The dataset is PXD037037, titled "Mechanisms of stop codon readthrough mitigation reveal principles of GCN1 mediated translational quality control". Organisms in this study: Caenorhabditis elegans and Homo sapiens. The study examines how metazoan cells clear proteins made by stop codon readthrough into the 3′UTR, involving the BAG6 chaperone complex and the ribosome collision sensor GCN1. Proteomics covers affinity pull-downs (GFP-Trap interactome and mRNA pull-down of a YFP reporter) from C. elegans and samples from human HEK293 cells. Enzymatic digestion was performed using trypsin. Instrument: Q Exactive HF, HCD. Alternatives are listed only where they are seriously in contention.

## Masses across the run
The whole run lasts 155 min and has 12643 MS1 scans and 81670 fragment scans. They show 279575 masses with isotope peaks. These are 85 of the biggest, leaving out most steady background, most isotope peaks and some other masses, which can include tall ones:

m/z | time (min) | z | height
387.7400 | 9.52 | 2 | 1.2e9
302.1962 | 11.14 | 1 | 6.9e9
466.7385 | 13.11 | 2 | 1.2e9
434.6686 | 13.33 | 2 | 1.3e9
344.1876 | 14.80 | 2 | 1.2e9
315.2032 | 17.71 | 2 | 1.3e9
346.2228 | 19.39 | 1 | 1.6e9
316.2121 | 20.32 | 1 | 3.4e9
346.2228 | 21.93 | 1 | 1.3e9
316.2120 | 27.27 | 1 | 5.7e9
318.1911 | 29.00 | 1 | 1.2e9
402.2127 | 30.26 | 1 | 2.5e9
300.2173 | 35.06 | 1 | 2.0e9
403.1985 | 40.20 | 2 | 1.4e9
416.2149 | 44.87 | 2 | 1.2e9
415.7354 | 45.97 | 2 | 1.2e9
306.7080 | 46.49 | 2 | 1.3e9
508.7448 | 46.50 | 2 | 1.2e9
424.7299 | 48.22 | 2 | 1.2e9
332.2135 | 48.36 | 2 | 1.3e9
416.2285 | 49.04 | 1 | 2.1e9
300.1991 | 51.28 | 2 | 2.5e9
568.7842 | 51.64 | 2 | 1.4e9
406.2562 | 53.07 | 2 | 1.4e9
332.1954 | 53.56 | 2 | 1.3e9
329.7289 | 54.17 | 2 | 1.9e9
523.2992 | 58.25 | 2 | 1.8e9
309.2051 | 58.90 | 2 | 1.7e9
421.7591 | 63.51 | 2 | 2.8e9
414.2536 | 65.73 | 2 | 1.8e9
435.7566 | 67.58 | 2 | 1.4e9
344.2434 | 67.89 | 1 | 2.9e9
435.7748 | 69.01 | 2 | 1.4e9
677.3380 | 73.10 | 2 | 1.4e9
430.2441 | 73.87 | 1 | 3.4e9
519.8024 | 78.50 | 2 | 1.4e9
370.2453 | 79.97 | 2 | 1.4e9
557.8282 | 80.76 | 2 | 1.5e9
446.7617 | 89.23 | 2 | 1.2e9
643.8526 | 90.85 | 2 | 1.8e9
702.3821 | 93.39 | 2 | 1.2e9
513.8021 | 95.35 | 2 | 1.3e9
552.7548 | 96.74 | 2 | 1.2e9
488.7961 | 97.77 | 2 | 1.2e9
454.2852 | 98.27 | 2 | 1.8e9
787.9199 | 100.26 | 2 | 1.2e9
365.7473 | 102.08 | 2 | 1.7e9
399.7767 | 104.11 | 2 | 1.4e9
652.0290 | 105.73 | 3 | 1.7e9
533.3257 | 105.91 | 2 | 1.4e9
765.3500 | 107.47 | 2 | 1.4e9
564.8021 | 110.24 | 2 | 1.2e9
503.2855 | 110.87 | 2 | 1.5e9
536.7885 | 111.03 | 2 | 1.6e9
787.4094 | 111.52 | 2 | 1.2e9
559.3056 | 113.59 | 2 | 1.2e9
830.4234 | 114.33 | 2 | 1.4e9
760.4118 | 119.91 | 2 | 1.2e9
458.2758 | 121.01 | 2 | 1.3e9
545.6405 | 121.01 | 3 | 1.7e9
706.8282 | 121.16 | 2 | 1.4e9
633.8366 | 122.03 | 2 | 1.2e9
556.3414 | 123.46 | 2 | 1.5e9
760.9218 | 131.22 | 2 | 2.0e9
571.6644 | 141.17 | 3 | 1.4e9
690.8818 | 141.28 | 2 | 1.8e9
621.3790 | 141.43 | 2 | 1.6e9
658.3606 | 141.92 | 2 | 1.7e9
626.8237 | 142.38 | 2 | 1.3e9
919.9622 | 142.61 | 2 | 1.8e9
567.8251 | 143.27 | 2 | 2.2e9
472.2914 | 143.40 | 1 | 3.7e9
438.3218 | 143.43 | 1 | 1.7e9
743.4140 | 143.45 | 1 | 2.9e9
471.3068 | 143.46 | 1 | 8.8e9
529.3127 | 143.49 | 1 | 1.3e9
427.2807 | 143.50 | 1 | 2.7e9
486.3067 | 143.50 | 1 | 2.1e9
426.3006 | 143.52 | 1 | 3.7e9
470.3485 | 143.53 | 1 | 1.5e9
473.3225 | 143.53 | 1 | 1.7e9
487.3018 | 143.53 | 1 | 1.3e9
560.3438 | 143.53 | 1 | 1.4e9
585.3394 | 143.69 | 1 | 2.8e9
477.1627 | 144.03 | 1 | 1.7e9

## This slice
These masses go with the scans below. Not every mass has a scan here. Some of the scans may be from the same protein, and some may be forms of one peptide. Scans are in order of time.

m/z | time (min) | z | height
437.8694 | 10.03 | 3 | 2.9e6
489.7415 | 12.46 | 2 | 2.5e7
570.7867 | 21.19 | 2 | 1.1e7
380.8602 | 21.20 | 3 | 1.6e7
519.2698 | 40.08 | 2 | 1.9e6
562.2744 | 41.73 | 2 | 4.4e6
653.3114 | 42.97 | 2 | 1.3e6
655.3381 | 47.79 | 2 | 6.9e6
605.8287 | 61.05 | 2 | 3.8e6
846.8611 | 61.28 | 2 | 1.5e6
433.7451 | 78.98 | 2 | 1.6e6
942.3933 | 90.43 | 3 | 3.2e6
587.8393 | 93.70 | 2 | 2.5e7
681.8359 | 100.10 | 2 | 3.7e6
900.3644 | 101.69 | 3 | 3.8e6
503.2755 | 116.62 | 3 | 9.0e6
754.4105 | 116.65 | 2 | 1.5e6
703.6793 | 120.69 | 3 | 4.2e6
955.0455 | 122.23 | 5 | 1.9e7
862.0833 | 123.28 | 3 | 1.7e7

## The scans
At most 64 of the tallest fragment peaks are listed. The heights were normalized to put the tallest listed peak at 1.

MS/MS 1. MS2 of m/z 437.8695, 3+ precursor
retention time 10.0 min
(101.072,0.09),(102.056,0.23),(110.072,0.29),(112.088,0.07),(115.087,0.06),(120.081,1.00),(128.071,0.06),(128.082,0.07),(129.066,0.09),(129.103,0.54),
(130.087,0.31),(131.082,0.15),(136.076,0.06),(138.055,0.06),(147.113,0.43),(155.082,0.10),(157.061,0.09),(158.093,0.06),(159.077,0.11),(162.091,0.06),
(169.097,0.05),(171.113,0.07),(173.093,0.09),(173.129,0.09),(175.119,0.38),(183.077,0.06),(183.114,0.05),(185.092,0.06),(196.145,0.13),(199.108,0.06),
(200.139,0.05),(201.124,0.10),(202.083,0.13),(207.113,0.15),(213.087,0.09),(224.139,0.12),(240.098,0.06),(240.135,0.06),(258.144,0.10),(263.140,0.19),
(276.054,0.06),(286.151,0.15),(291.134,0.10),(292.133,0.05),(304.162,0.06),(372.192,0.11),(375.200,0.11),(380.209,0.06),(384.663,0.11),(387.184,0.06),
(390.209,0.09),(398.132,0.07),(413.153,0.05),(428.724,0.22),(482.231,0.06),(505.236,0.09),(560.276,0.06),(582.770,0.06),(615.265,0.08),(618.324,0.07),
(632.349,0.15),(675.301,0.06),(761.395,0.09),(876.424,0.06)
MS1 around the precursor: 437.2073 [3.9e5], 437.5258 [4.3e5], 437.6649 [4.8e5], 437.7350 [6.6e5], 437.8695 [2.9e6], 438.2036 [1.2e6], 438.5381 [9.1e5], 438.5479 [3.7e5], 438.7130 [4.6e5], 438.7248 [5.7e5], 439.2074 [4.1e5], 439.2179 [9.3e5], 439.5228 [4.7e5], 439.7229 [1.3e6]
Peak assignments: 102.056 (imm. E) | 112.088 (imm. R-NH3) | 120.081 (imm. F) | 129.103 (y1-H2O) | 130.087 (y1-NH3) | 147.113 (y1) | 207.113 (a2) | 372.192 (y7-H2O^2) | 482.231 (y9^2) | 582.770 (y11^2) | 632.349 (y6) | 761.395 (y7) | 876.424 (y8)
Top hit: FSNSDEGGNRTK - 99%

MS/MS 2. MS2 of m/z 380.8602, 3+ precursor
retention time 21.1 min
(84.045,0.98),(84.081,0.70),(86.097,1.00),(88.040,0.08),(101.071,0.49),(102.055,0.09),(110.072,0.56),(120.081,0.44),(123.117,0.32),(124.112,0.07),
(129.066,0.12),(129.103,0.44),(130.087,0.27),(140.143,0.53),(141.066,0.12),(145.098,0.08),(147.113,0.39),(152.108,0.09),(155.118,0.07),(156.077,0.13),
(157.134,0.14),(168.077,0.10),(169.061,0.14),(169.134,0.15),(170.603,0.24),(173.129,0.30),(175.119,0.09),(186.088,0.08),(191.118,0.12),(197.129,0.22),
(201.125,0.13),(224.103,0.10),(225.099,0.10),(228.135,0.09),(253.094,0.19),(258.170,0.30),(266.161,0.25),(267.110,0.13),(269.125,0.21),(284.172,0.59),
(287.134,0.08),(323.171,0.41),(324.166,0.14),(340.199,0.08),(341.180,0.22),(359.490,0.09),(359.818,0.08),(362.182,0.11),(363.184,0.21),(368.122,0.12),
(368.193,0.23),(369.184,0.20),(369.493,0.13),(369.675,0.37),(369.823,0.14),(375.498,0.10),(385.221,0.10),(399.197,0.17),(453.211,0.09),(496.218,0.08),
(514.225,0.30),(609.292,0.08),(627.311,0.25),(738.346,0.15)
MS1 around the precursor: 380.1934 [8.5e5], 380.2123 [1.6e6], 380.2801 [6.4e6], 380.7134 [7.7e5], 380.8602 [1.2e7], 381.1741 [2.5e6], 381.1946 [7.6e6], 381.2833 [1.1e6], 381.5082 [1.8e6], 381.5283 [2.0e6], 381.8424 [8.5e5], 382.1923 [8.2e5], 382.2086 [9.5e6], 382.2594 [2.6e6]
Peak assignments: 84.045 (imm. Q-NH3) | 84.081 (imm. K-NH3) | 86.097 (imm. L/I) | 88.040 (imm. D) | 101.071 (a1) | 110.072 (imm. H) | 129.103 (y1-H2O) | 130.087 (y1-NH3) | 147.113 (y1) | 168.077 (b2-H2O) | 169.061 (b2-NH3) | 186.088 (b2) | 266.161 (y2-H2O) | 269.125 (b3-H2O) | 284.172 (y2) | 287.134 (b3) | 368.122 (int DDH) | 368.193 (b4-H2O) | 369.675 (y6-NH3^2) | 399.197 (y3) | 496.218 (y4-H2O) | 514.225 (y4) | 627.311 (y5) | 738.346 (y6-NH3)
Top hit: QGTVQLDDHK - 99%

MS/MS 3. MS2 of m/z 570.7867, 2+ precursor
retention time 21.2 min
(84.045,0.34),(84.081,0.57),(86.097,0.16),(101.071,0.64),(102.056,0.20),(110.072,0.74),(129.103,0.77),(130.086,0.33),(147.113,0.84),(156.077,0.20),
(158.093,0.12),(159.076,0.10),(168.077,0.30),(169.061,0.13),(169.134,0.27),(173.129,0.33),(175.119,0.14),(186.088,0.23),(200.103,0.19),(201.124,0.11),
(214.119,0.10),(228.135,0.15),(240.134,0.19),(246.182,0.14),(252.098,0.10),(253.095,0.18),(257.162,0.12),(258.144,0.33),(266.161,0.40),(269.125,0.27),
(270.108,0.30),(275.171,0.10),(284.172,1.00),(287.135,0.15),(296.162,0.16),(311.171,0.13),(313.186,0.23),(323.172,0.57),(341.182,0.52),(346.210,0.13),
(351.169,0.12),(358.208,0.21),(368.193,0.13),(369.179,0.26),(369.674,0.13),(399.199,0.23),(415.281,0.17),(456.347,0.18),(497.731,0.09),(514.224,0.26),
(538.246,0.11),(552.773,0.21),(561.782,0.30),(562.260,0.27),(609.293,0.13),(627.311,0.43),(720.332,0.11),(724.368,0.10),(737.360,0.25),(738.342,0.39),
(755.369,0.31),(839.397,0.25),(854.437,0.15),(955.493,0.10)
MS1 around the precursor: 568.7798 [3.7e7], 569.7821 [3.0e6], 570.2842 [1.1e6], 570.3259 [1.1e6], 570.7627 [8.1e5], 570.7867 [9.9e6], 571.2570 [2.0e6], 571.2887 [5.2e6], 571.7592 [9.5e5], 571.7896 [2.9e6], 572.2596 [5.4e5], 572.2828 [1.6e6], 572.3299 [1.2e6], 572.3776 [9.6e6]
Same neutral mass as scan 2, in a different charge state and at about the same time. Recurring here: that scan's b2, b3, y1, y2, y3, y4 and y5.
Peak assignments: 84.045 (imm. Q-NH3) | 84.081 (imm. K-NH3) | 86.097 (imm. L/I) | 101.071 (a1) | 110.072 (imm. H) | 129.103 (y1-H2O) | 130.086 (y1-NH3) | 147.113 (y1) | 158.093 (a2) | 159.076 (int GT) | 168.077 (b2-H2O) | 169.061 (b2-NH3) | 173.129 (int TV-CO) | 186.088 (b2) | 201.124 (int TV) | 228.135 (int VQ) | 240.134 (int GTV-H2O) | 253.095 (int DH) | 258.144 (int GTV) | 266.161 (y2-H2O) | 269.125 (b3-H2O) | 270.108 (b3-NH3) | 284.172 (y2) | 287.135 (b3) | 368.193 (b4-H2O) | 369.179 (b4-NH3) | 369.674 (y6-NH3^2) | 399.199 (y3) | 497.731 (b9^2) | 514.224 (y4) | 561.782 (precursor-H2O^2) | 627.311 (y5) | 724.368 (b7-H2O) | 737.360 (y6-H2O) | 738.342 (y6-NH3) | 755.369 (y6) | 839.397 (b8-H2O) | 854.437 (y7) | 955.493 (y8)
Top hit: QGTVQLDDHK - 99%

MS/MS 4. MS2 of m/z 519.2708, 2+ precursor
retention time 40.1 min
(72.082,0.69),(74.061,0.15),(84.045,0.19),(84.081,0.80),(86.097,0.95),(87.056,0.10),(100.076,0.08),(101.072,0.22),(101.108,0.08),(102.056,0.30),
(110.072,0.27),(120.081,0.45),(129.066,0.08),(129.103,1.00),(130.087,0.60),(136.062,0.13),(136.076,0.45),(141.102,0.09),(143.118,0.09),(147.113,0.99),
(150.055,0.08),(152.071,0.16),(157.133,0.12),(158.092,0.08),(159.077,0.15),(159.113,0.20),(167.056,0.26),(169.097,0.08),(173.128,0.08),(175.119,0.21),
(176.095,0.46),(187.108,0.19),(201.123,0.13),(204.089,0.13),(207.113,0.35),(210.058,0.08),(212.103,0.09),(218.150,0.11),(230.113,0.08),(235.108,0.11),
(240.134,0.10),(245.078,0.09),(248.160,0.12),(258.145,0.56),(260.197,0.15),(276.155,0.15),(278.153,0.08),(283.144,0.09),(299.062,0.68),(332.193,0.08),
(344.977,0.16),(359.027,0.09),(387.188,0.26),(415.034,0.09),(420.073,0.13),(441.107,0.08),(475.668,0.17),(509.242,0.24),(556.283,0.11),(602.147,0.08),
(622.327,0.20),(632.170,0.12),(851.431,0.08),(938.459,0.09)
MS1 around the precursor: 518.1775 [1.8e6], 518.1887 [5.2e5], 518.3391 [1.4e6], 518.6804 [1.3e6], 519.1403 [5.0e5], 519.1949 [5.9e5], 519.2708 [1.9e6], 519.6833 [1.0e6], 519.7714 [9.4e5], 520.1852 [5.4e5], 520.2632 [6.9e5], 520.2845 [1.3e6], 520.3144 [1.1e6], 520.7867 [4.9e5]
Peak assignments: 72.082 (imm. V) | 74.061 (imm. T) | 84.045 (imm. Q-NH3) | 84.081 (imm. K-NH3) | 86.097 (imm. L/I) | 101.072 (imm. Q) | 101.108 (imm. K) | 129.103 (y1-H2O) | 130.087 (y1-NH3) | 147.113 (y1) | 159.113 (a2) | 169.097 (b2-H2O) | 187.108 (b2) | 240.134 (int IGS-H2O) | 258.145 (int IGS) | 278.153 (y2) | 509.242 (y5) | 622.327 (y6) | 851.431 (y8) | 938.459 (y9)
Top hit: VSTQIGSSMK - 99%

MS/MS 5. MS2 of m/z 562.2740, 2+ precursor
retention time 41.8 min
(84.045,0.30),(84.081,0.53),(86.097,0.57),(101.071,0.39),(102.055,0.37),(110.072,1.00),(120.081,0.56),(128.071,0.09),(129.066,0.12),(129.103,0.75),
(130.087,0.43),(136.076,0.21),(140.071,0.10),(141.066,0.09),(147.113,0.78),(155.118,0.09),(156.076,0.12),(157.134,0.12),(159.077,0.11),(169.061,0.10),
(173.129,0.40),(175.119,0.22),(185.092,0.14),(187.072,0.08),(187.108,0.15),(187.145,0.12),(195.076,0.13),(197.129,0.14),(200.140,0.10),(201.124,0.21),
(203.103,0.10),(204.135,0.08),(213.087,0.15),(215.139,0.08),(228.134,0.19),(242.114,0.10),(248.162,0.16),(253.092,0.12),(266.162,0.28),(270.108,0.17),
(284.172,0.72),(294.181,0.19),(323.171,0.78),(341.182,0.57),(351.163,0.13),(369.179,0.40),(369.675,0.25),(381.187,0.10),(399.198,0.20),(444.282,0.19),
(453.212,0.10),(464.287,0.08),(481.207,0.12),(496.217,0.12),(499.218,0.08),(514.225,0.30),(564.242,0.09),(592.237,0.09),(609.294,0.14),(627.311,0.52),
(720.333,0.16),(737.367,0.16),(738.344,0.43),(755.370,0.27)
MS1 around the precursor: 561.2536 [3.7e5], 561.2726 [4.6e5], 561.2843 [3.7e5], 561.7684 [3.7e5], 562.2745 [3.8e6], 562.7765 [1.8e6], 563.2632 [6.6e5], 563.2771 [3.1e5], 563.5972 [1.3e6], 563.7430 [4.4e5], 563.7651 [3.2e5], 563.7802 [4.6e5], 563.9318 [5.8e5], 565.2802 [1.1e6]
Relative to scan 2, this peptide measures about 17.03 Da lighter. Recurring here: that scan's y1, y2, y3, y4 and y5. Moved by the same mass: scan 2's b2 to 169.061, b3 to 270.108.
Peak assignments: 84.045 (a1) | 84.081 (imm. K-NH3) | 86.097 (imm. L/I) | 101.071 (imm. Q) | 110.072 (imm. H) | 129.103 (y1-H2O) | 130.087 (y1-NH3) | 141.066 (a2) | 147.113 (y1) | 159.077 (int GT) | 169.061 (b2) | 173.129 (int TV-CO) | 200.140 (int VQ-CO) | 201.124 (int TV) | 228.134 (int VQ) | 242.114 (a3) | 253.092 (int DH) | 266.162 (y2-H2O) | 270.108 (b3) | 284.172 (y2) | 341.182 (a4) | 351.163 (b4-H2O) | 369.179 (b4) | 369.675 (y6-NH3^2) | 381.187 (y3-H2O) | 399.198 (y3) | 481.207 (int LDDH) | 496.217 (y4-H2O) | 514.225 (y4) | 609.294 (y5-H2O) | 627.311 (y5) | 738.344 (y6-NH3) | 755.370 (y6)
Top hit: (pyro)-QGTVQLDDHK - 99%

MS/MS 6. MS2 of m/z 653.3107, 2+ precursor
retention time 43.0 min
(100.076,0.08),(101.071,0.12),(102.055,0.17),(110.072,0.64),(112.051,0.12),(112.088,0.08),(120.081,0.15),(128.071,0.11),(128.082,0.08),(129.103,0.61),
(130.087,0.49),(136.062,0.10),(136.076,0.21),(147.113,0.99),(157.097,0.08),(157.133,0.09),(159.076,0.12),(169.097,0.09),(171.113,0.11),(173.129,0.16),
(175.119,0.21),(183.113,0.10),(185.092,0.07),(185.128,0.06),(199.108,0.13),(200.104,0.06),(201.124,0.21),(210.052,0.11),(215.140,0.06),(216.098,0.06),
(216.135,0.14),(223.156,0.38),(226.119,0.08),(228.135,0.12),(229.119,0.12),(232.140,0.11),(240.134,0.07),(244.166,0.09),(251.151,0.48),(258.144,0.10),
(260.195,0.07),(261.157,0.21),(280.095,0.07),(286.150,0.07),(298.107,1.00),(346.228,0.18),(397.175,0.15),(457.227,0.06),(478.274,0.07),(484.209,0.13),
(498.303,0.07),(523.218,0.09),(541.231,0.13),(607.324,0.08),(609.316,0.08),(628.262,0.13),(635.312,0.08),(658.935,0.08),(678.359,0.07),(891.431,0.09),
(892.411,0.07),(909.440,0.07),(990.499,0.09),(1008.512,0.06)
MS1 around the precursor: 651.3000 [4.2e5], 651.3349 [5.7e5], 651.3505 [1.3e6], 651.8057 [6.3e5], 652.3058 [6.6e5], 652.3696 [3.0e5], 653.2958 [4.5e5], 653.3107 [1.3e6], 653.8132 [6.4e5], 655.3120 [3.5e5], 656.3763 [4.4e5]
Peak assignments: 102.055 (imm. E) | 110.072 (imm. H) | 129.103 (y1-H2O) | 130.087 (y1-NH3) | 147.113 (y1) | 159.076 (int AS) | 216.098 (int ASG) | 223.156 (a2) | 228.135 (int LN) | 251.151 (b2) | 280.095 (y2-H2O) | 298.107 (y2) | 346.228 (b3-H2O) | 397.175 (y3) | 478.274 (b4) | 484.209 (y4) | 523.218 (y5-H2O) | 541.231 (y5) | 607.324 (b5) | 628.262 (y6) | 678.359 (b6) | 891.431 (b9-H2O) | 892.411 (b9-NH3) | 909.440 (b9) | 990.499 (b10-H2O) | 1008.512 (b10)
Top hit: HLLNEASGSVC(triox)K - 90%

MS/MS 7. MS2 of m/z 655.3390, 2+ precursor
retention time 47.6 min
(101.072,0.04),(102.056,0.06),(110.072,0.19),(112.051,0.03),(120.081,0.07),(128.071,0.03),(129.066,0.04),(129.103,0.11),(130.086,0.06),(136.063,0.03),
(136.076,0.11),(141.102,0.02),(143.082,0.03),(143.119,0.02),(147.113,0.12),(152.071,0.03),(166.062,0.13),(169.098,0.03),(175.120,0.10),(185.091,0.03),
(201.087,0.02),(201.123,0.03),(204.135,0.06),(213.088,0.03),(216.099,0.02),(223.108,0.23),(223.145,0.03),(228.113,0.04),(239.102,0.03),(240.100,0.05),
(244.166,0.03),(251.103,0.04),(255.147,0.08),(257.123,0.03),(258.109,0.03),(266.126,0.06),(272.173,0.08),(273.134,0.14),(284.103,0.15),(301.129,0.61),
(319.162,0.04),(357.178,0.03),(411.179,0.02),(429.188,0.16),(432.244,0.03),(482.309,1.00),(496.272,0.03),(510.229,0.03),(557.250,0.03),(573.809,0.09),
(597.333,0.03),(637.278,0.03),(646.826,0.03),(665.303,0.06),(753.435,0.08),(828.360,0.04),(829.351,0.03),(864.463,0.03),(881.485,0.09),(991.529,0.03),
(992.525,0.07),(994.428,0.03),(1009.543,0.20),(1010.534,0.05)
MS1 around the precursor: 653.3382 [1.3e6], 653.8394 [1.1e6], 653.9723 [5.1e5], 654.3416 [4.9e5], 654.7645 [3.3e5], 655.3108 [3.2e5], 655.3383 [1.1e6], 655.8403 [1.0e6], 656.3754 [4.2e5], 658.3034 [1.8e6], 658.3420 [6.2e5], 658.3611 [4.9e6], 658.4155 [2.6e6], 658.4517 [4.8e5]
Peak assignments: 101.072 (imm. Q) | 110.072 (imm. H) | 136.076 (imm. Y) | 175.120 (y1) | 185.091 (int DP-CO) | 213.088 (int DP) | 255.147 (y2-NH3) | 257.123 (int QQ) | 266.126 (int HQ) | 272.173 (y2) | 273.134 (a2) | 301.129 (b2) | 357.178 (b6^2) | 411.179 (b3-H2O) | 429.188 (b3) | 432.244 (y8-H2O^2) | 482.309 (y4) | 496.272 (y9-H2O^2) | 557.250 (b4) | 573.809 (y10^2) | 597.333 (y5) | 646.826 (precursor-NH3^2) | 753.435 (y7) | 828.360 (b7) | 864.463 (y8-NH3) | 881.485 (y8) | 991.529 (y9-H2O) | 992.525 (y9-NH3) | 1009.543 (y9)
Top hit: YHQQGVDPLPR - 99%

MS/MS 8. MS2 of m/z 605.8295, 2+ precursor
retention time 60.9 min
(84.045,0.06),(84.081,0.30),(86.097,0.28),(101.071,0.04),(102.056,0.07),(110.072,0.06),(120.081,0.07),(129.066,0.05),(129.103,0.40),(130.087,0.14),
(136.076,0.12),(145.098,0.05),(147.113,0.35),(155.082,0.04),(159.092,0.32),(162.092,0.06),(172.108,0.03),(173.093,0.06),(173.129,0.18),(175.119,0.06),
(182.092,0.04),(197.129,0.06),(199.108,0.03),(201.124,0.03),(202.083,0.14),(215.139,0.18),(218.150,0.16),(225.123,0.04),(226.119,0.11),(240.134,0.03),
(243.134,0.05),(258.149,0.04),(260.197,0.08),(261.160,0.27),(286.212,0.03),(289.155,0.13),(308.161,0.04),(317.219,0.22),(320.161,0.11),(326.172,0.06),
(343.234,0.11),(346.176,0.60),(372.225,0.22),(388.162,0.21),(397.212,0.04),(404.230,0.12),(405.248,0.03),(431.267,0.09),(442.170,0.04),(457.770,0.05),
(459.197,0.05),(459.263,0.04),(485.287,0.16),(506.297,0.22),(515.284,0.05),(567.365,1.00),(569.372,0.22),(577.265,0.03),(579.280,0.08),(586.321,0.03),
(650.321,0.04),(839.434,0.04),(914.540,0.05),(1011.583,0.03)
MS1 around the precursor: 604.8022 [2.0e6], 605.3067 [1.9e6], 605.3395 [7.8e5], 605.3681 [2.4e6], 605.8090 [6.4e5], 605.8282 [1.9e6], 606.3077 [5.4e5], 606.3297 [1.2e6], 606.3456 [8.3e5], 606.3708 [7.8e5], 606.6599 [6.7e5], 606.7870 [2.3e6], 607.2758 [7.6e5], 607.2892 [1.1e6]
Peak assignments: none made
Top hit: no confident match

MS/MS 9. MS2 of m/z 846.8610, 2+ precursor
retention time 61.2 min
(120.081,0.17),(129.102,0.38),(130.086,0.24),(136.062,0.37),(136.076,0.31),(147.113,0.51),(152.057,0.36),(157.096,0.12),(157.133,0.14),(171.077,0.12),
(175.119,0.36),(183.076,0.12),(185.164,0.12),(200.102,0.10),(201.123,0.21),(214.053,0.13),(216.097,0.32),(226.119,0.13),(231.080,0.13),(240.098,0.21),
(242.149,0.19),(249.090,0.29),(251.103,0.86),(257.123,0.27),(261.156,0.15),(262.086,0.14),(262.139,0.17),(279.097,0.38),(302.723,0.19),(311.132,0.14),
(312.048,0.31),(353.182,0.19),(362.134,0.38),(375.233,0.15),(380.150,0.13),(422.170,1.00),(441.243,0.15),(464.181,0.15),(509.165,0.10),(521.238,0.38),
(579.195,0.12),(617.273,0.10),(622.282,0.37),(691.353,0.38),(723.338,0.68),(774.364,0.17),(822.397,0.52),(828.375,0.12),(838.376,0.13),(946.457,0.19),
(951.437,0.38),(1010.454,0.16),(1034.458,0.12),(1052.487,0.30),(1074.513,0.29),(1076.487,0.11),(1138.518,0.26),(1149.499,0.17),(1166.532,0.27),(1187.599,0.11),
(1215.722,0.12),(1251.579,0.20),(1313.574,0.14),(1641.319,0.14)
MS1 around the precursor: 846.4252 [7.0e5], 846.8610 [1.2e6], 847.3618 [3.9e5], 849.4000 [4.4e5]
Peak assignments: 129.102 (y1-H2O) | 130.086 (y1-NH3) | 136.076 (imm. Y) | 147.113 (y1) | 201.123 (int VT) | 216.097 (int NT) | 231.080 (int TM(ox)-H2O) | 249.090 (int TM(ox)) | 251.103 (a2) | 262.086 (int M(ox)N) | 262.139 (y2) | 279.097 (b2) | 362.134 (b3-H2O) | 380.150 (b3) | 422.170 (y3) | 464.181 (int TM(ox)NT) | 509.165 (b4-H2O) | 521.238 (y4) | 622.282 (y5) | 723.338 (y6) | 822.397 (y7) | 951.437 (y8) | 1052.487 (y9) | 1149.499 (y10-NH3) | 1166.532 (y10) | 1313.574 (y11)
Top hit: DYTM(ox)NTEVTTVC(cam)DK - 99%

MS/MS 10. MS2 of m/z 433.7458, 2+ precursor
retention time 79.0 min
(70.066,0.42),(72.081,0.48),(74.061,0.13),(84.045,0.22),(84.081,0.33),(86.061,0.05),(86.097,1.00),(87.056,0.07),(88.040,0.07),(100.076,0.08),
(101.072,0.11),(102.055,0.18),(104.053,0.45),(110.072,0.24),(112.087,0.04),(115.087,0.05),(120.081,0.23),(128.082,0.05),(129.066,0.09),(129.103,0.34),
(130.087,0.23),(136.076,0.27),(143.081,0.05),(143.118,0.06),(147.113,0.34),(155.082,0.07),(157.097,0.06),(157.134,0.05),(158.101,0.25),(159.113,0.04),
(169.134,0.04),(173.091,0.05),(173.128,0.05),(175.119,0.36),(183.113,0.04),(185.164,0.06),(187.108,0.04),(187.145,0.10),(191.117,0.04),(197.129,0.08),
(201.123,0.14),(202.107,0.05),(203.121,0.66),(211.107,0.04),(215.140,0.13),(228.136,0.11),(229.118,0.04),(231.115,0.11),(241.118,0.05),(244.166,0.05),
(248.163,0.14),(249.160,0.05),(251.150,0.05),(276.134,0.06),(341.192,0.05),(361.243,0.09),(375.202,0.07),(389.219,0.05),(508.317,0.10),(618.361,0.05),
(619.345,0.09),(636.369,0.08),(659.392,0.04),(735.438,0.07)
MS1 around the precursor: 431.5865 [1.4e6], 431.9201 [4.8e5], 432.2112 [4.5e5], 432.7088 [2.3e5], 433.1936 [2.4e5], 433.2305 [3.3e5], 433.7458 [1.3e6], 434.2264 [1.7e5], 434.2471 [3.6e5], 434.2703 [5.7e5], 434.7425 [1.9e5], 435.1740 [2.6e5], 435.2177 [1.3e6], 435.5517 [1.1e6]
Peak assignments: 72.081 (imm. V) | 74.061 (imm. T) | 84.045 (imm. Q-NH3) | 84.081 (imm. K-NH3) | 86.097 (imm. L/I) | 101.072 (imm. Q) | 104.053 (imm. M) | 120.081 (imm. F) | 129.103 (y1-H2O) | 130.087 (y1-NH3) | 147.113 (y1) | 187.145 (int LT-CO) | 197.129 (int LT-H2O) | 203.121 (a2) | 215.140 (int LT) | 228.136 (int VQ) | 231.115 (b2) | 248.163 (y2) | 276.134 (int QF) | 361.243 (y3) | 375.202 (int VQF) | 389.219 (int QFL) | 508.317 (y4) | 618.361 (y5-H2O) | 619.345 (y5-NH3) | 636.369 (y5) | 735.438 (y6)
Top hit: MVQFLTK - 99%

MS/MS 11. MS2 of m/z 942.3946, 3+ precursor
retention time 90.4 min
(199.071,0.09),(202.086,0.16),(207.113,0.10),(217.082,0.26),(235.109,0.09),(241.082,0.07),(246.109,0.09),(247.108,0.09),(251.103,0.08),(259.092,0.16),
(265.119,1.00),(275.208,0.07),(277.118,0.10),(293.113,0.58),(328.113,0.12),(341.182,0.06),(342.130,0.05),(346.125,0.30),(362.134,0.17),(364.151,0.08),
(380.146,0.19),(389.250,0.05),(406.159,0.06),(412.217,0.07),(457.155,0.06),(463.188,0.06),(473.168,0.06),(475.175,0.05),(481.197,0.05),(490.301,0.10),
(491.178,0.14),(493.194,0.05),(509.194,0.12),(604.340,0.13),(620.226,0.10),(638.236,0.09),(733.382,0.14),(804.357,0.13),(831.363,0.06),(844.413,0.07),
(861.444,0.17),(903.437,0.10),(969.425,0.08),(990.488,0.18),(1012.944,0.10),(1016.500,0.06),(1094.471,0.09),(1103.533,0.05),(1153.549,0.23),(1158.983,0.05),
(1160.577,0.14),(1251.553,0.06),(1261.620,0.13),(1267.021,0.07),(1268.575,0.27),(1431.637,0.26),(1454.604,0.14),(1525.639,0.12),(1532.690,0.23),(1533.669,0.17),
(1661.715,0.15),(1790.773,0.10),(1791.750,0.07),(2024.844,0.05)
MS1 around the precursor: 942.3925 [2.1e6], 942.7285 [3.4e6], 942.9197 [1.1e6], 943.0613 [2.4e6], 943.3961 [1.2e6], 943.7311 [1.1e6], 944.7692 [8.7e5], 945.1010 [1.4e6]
Peak assignments: 199.071 (int ES-H2O) | 207.113 (int SF-CO) | 217.082 (int ES) | 235.109 (int SF) | 241.082 (int EE-H2O) | 251.103 (int YS) | 259.092 (int EE) | 265.119 (a2) | 275.208 (y2) | 277.118 (int FE) | 293.113 (b2) | 328.113 (int ESE-H2O) | 346.125 (int ESE) | 362.134 (b3-H2O) | 364.151 (int SFE) | 380.146 (b3) | 389.250 (y3) | 406.159 (int FEE) | 481.197 (a4) | 490.301 (y4) | 491.178 (b4-H2O) | 493.194 (int SFEE) | 509.194 (b4) | 604.340 (y5) | 620.226 (b5-H2O) | 638.236 (b5) | 733.382 (y6) | 831.363 (y13^2) | 844.413 (y7-NH3) | 861.444 (y7) | 969.425 (y15^2) | 990.488 (y8) | 1012.944 (y16^2) | 1094.471 (y17^2) | 1153.549 (y9) | 1158.983 (y18^2) | 1251.553 (y10-NH3) | 1267.021 (y20^2) | 1268.575 (y10) | 1431.637 (y11) | 1532.690 (y12) | 1661.715 (y13) | 1790.773 (y14)
Top hit: YESEEYSFEETYDYEQENTNKK - 99%

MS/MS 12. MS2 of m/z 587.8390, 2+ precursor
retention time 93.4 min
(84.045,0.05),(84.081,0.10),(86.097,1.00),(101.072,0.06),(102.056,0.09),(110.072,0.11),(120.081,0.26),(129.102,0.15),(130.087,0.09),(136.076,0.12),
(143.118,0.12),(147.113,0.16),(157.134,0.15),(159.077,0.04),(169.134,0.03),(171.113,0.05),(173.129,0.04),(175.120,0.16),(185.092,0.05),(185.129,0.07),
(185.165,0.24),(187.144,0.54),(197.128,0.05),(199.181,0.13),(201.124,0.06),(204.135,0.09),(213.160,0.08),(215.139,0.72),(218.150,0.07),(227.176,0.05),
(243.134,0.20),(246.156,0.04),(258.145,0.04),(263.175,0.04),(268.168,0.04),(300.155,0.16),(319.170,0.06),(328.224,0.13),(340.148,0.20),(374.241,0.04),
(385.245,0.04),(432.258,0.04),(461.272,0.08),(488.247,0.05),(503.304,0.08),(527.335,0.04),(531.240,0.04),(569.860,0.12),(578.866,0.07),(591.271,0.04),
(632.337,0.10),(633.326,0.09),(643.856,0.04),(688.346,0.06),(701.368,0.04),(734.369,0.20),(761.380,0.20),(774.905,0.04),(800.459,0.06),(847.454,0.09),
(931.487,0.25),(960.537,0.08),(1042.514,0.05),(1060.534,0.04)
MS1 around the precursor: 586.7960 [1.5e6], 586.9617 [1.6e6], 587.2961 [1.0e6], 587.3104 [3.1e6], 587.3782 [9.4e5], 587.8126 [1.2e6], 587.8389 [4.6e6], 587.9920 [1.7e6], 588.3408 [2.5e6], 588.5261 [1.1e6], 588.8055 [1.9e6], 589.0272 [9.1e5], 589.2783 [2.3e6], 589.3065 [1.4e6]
Peak assignments: 84.081 (imm. K-NH3) | 86.097 (imm. L/I) | 129.102 (y1-H2O) | 130.087 (y1-NH3) | 143.118 (int GI-CO) | 147.113 (y1) | 159.077 (int TG) | 171.113 (int GI) | 187.144 (a2) | 197.128 (b2-H2O) | 199.181 (int LL-CO) | 204.135 (y2) | 215.139 (b2) | 227.176 (int LL) | 258.145 (int SGI) | 328.224 (b3) | 374.241 (y4) | 385.245 (int LITG) | 461.272 (y5) | 633.326 (y7) | 734.369 (y8) | 847.454 (y9) | 960.537 (y10)
Top hit: TLLITGDSGIGK - 99%
Likely interfering peptide: LEGIEEALGSR [z=2] - 175.120 (y1) | 243.134 (b2) | 300.155 (b3) | 319.170 (y3) | 432.258 (y4) | 632.337 (y6) | 761.380 (y7) | 931.487 (y9) | 1060.534 (y10)

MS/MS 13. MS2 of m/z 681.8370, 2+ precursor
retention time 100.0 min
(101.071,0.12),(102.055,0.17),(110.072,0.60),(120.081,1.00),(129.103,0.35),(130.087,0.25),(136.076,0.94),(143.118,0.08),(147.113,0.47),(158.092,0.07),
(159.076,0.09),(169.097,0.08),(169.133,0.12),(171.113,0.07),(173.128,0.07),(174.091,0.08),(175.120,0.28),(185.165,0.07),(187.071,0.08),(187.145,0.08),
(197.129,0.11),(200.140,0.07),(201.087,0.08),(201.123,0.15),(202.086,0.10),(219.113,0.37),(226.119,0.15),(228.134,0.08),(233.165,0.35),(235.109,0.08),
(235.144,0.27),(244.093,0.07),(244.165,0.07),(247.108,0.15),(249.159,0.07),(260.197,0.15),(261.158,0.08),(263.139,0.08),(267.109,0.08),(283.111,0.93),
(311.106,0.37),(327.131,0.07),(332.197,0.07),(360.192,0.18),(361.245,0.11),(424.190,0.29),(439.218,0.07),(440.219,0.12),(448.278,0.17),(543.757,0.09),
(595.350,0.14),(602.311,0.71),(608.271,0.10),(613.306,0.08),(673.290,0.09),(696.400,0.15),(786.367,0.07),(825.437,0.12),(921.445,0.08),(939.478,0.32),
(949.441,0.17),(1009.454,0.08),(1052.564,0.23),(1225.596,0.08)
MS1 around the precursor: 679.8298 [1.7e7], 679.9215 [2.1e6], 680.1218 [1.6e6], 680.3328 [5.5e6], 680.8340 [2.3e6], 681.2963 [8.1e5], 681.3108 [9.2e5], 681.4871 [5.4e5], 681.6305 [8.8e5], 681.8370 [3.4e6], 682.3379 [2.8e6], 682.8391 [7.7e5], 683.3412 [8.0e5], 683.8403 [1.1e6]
Peak assignments: 102.055 (imm. E) | 120.081 (imm. F) | 129.103 (y1-H2O) | 130.087 (y1-NH3) | 136.076 (imm. Y) | 147.113 (y1) | 200.140 (int LN-CO) | 228.134 (int LN) | 235.109 (int FS) | 244.093 (int NE) | 247.108 (b2-CH4SO) | 260.197 (y2) | 283.111 (a2) | 311.106 (b2) | 360.192 (b3-CH4SO) | 361.245 (y3) | 424.190 (b3) | 448.278 (y4) | 595.350 (y5) | 696.400 (y6) | 825.437 (y7) | 939.478 (y8) | 1052.564 (y9)
Top hit: M(ox)YLNETFSTLK - 99%

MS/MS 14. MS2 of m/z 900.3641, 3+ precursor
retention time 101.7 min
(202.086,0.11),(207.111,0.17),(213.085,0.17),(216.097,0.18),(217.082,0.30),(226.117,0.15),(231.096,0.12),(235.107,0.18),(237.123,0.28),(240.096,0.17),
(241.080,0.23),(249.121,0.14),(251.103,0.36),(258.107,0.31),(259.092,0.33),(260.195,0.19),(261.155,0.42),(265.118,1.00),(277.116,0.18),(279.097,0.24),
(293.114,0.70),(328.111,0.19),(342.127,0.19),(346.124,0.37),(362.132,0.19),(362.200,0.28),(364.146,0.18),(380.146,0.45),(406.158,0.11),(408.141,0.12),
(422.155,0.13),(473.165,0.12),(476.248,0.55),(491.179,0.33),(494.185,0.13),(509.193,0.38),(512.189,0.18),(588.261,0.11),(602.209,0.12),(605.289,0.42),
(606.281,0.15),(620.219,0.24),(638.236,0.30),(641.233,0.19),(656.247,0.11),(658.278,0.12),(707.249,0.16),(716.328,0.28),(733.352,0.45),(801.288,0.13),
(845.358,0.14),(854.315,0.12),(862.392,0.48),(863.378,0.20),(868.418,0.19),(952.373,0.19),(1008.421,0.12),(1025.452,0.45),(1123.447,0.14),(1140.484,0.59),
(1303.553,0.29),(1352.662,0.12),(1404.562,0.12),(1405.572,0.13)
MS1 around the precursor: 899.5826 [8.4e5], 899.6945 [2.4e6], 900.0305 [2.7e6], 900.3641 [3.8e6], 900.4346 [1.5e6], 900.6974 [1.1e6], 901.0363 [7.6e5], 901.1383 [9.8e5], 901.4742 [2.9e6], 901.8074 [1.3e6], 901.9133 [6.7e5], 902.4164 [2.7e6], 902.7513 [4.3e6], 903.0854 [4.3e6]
Peak assignments: 207.111 (int SF-CO) | 216.097 (int NT) | 217.082 (int ES) | 231.096 (int ET) | 235.107 (int SF) | 241.080 (int EE-H2O) | 251.103 (int YS) | 258.107 (int EQ) | 259.092 (int EE) | 261.155 (y2) | 265.118 (a2) | 277.116 (int FE) | 279.097 (int YD) | 293.114 (b2) | 346.124 (int ESE) | 362.132 (b3-H2O) | 362.200 (y3) | 380.146 (b3) | 408.141 (int DYE) | 422.155 (int EEY) | 476.248 (y4) | 491.179 (b4-H2O) | 509.193 (b4) | 588.261 (y5-NH3) | 605.289 (y5) | 620.219 (b5-H2O) | 638.236 (b5) | 716.328 (y6-NH3) | 733.352 (y6) | 801.288 (b6) | 845.358 (y7-NH3) | 862.392 (y7) | 1008.421 (y8-NH3) | 1025.452 (y8) | 1123.447 (y9-NH3) | 1140.484 (y9) | 1303.553 (y10)
Top hit: YESEEYSFEETYDYEQENTNK selected as M+2 - 99%

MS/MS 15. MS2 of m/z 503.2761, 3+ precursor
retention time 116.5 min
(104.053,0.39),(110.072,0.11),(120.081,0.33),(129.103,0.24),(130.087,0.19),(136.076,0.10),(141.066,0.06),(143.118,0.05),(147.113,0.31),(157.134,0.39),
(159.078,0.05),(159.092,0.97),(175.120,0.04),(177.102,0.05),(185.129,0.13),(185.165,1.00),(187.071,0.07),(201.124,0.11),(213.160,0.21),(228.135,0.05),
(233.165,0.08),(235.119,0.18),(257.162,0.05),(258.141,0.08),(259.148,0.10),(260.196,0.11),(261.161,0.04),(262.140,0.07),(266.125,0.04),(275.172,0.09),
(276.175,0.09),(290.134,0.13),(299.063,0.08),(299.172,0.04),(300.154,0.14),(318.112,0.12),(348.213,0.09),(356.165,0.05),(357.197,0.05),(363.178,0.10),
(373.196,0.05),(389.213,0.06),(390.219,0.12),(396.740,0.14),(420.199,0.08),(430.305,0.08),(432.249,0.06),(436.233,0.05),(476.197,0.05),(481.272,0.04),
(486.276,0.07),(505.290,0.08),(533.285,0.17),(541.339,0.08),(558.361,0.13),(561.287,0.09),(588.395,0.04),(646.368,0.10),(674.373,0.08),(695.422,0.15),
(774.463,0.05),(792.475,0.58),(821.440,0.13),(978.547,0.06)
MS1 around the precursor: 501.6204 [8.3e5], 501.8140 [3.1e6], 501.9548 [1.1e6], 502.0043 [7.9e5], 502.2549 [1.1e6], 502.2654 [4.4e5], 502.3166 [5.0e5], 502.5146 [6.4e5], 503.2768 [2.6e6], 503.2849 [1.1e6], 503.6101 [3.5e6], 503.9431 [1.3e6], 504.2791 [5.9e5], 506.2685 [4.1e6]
Peak assignments: 104.053 (imm. M) | 110.072 (imm. H) | 129.103 (y1-H2O) | 130.087 (y1-NH3) | 147.113 (y1) | 157.134 (int IA-CO) | 159.078 (int AD-CO) | 159.092 (imm. W) | 185.129 (int IA) | 185.165 (a2) | 187.071 (int AD) | 213.160 (b2) | 235.119 (int PH) | 260.196 (y2) | 266.125 (int HQ) | 299.172 (int QGI) | 300.154 (int IAD) | 318.112 (int ADM) | 348.213 (y6^2) | 363.178 (int PHQ) | 396.740 (y7^2) | 420.199 (int PHQG) | 430.305 (y4) | 436.233 (int HQGI) | 481.272 (y8-NH3^2) | 533.285 (int PHQGI) | 541.339 (y5-NH3) | 558.361 (y5) | 646.368 (int PHQGIL) | 695.422 (y6) | 792.475 (y7) | 978.547 (y8)
Top hit: VIADMWPHQGILK - 99%

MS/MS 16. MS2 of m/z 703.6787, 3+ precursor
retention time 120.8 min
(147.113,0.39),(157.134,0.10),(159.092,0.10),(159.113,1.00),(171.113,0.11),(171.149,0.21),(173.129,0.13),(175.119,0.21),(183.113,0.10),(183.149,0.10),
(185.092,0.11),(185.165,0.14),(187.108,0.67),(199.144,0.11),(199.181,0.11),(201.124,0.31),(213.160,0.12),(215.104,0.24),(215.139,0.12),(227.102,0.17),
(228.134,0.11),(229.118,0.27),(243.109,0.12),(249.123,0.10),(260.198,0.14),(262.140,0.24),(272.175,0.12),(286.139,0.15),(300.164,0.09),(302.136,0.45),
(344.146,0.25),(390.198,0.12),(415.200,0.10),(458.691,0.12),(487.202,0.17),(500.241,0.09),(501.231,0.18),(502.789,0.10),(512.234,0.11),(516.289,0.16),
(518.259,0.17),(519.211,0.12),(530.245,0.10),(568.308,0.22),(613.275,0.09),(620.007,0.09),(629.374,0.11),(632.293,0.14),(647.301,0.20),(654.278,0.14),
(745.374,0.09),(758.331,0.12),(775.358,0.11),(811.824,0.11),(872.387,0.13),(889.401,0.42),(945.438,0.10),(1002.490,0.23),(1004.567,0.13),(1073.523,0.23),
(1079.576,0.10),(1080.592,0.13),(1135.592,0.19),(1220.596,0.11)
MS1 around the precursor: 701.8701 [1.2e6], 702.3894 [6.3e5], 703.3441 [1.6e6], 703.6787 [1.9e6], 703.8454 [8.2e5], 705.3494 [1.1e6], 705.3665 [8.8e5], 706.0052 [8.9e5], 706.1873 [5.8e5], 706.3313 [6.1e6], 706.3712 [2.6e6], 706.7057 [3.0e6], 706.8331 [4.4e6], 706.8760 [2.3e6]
Peak assignments: 147.113 (y1) | 260.198 (y2) | 458.691 (b7^2) | 487.202 (b8^2) | 502.789 (y8^2) | 568.308 (y9^2) | 654.278 (b5) | 811.824 (b13^2) | 1004.567 (y8)
Top hit: NMDRHFN(deam)GMPEYELLIK selected as M+1 - 55%

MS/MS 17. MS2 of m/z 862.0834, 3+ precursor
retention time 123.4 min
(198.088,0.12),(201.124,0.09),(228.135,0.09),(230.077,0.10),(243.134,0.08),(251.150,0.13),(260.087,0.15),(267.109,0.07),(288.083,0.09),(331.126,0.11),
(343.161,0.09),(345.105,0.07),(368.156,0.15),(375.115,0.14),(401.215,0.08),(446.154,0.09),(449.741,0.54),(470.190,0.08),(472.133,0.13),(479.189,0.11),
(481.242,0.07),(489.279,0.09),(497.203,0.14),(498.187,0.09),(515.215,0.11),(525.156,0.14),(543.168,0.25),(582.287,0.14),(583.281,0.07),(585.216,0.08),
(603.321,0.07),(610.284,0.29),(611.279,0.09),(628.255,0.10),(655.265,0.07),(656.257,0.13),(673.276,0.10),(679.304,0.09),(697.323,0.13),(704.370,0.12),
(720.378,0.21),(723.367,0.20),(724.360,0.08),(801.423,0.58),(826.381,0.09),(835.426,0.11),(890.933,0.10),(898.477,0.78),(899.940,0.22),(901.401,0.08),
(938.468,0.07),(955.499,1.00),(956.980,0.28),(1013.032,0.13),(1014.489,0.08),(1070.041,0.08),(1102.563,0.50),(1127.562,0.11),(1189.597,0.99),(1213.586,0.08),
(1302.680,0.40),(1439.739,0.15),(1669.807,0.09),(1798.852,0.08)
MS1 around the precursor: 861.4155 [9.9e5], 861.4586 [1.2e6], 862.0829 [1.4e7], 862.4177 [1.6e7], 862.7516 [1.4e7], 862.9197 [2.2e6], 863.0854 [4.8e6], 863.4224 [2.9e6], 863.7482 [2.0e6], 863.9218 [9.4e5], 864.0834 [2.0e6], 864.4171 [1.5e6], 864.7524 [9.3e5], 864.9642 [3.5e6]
Peak assignments: 198.088 (b3-H2O) | 201.124 (int LS) | 228.135 (int NL) | 230.077 (int DN) | 243.134 (int IE) | 251.150 (int HL) | 260.087 (int SGD) | 267.109 (int EH) | 288.083 (int GDD) | 331.126 (b4) | 343.161 (int DNL) | 345.105 (int DDN) | 368.156 (int TEH) | 375.115 (int SGDD) | 401.215 (y7^2) | 446.154 (b5) | 449.741 (y8^2) | 481.242 (int TEHL) | 489.279 (y4) | 497.203 (int ETEH) | 543.168 (b6-NH3) | 603.321 (y5) | 611.279 (int PPTNSN) | 655.265 (b7-H2O) | 656.257 (b7-NH3) | 673.276 (b7) | 704.370 (y6) | 720.378 (y13^2) | 801.423 (y7) | 835.426 (y15^2) | 890.933 (y16-H2O^2) | 898.477 (y8) | 899.940 (y16^2) | 938.468 (y9-NH3) | 955.499 (y9) | 1013.032 (y18^2) | 1070.041 (y19^2) | 1102.563 (y10) | 1127.562 (y20^2) | 1189.597 (y11) | 1213.586 (y22^2) | 1302.680 (y12) | 1439.739 (y13)
Top hit: ASGDDNLIETEHLSFGPPTNSNIR - 99%

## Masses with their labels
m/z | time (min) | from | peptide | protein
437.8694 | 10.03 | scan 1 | FSNSDEGGNRTK | zig-12
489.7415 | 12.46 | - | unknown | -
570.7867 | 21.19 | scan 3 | QGTVQLDDHK | vit-1
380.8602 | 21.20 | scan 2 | QGTVQLDDHK | vit-1
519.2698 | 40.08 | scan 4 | VSTQIGSSMK | pyr-1
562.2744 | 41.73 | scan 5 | (pyro)-QGTVQLDDHK | vit-1
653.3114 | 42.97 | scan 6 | HLLNEASGSVC(triox)K | vit-1
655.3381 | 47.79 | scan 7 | YHQQGVDPLPR | mrpl-51
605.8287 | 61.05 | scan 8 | unknown | -
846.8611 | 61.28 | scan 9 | DYTM(ox)NTEVTTVC(cam)DK | vit-1
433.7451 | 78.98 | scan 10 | MVQFLTK | Torsin-1B (O02163)
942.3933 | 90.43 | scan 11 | YESEEYSFEETYDYEQENTNKK | vit-1
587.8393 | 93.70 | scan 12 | TLLITGDSGIGK | pmp-5
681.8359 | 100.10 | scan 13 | M(ox)YLNETFSTLK | pyr-1
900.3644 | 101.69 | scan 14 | YESEEYSFEETYDYEQENTNK selected as M+2 | vit-1
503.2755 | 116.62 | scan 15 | VIADMWPHQGILK | pmp-5
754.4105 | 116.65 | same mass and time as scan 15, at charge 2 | VIADMWPHQGILK | pmp-5
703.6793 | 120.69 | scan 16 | NMDRHFN(deam)GMPEYELLIK selected as M+1 (uncertain) | vit-1, if the peptide is right
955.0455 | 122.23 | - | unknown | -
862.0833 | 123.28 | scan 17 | ASGDDNLIETEHLSFGPPTNSNIR | pmp-5

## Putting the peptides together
- Scans 2, 3, 5, 6, 9, 11 and 14: 5 peptides of Vitellogenin-1 (vit-1, P55155). These scans cover residues 1091-1104, 1302-1313, 1499-1520 and 1591-1600 of its 1616 residues. Scan 16 may belong here too.
- Scans 4 and 13: 2 peptides of Multifunctional protein pyr-1 (pyr-1, Q18990). These scans cover residues 749-758 and 1569-1579 of its 2198 residues.
- Scans 12, 15 and 17: 3 peptides of ABC transporter domain-containing protein (pmp-5, H2L034). These scans cover residues 372-395, 409-420 and 426-438 of its 598 residues.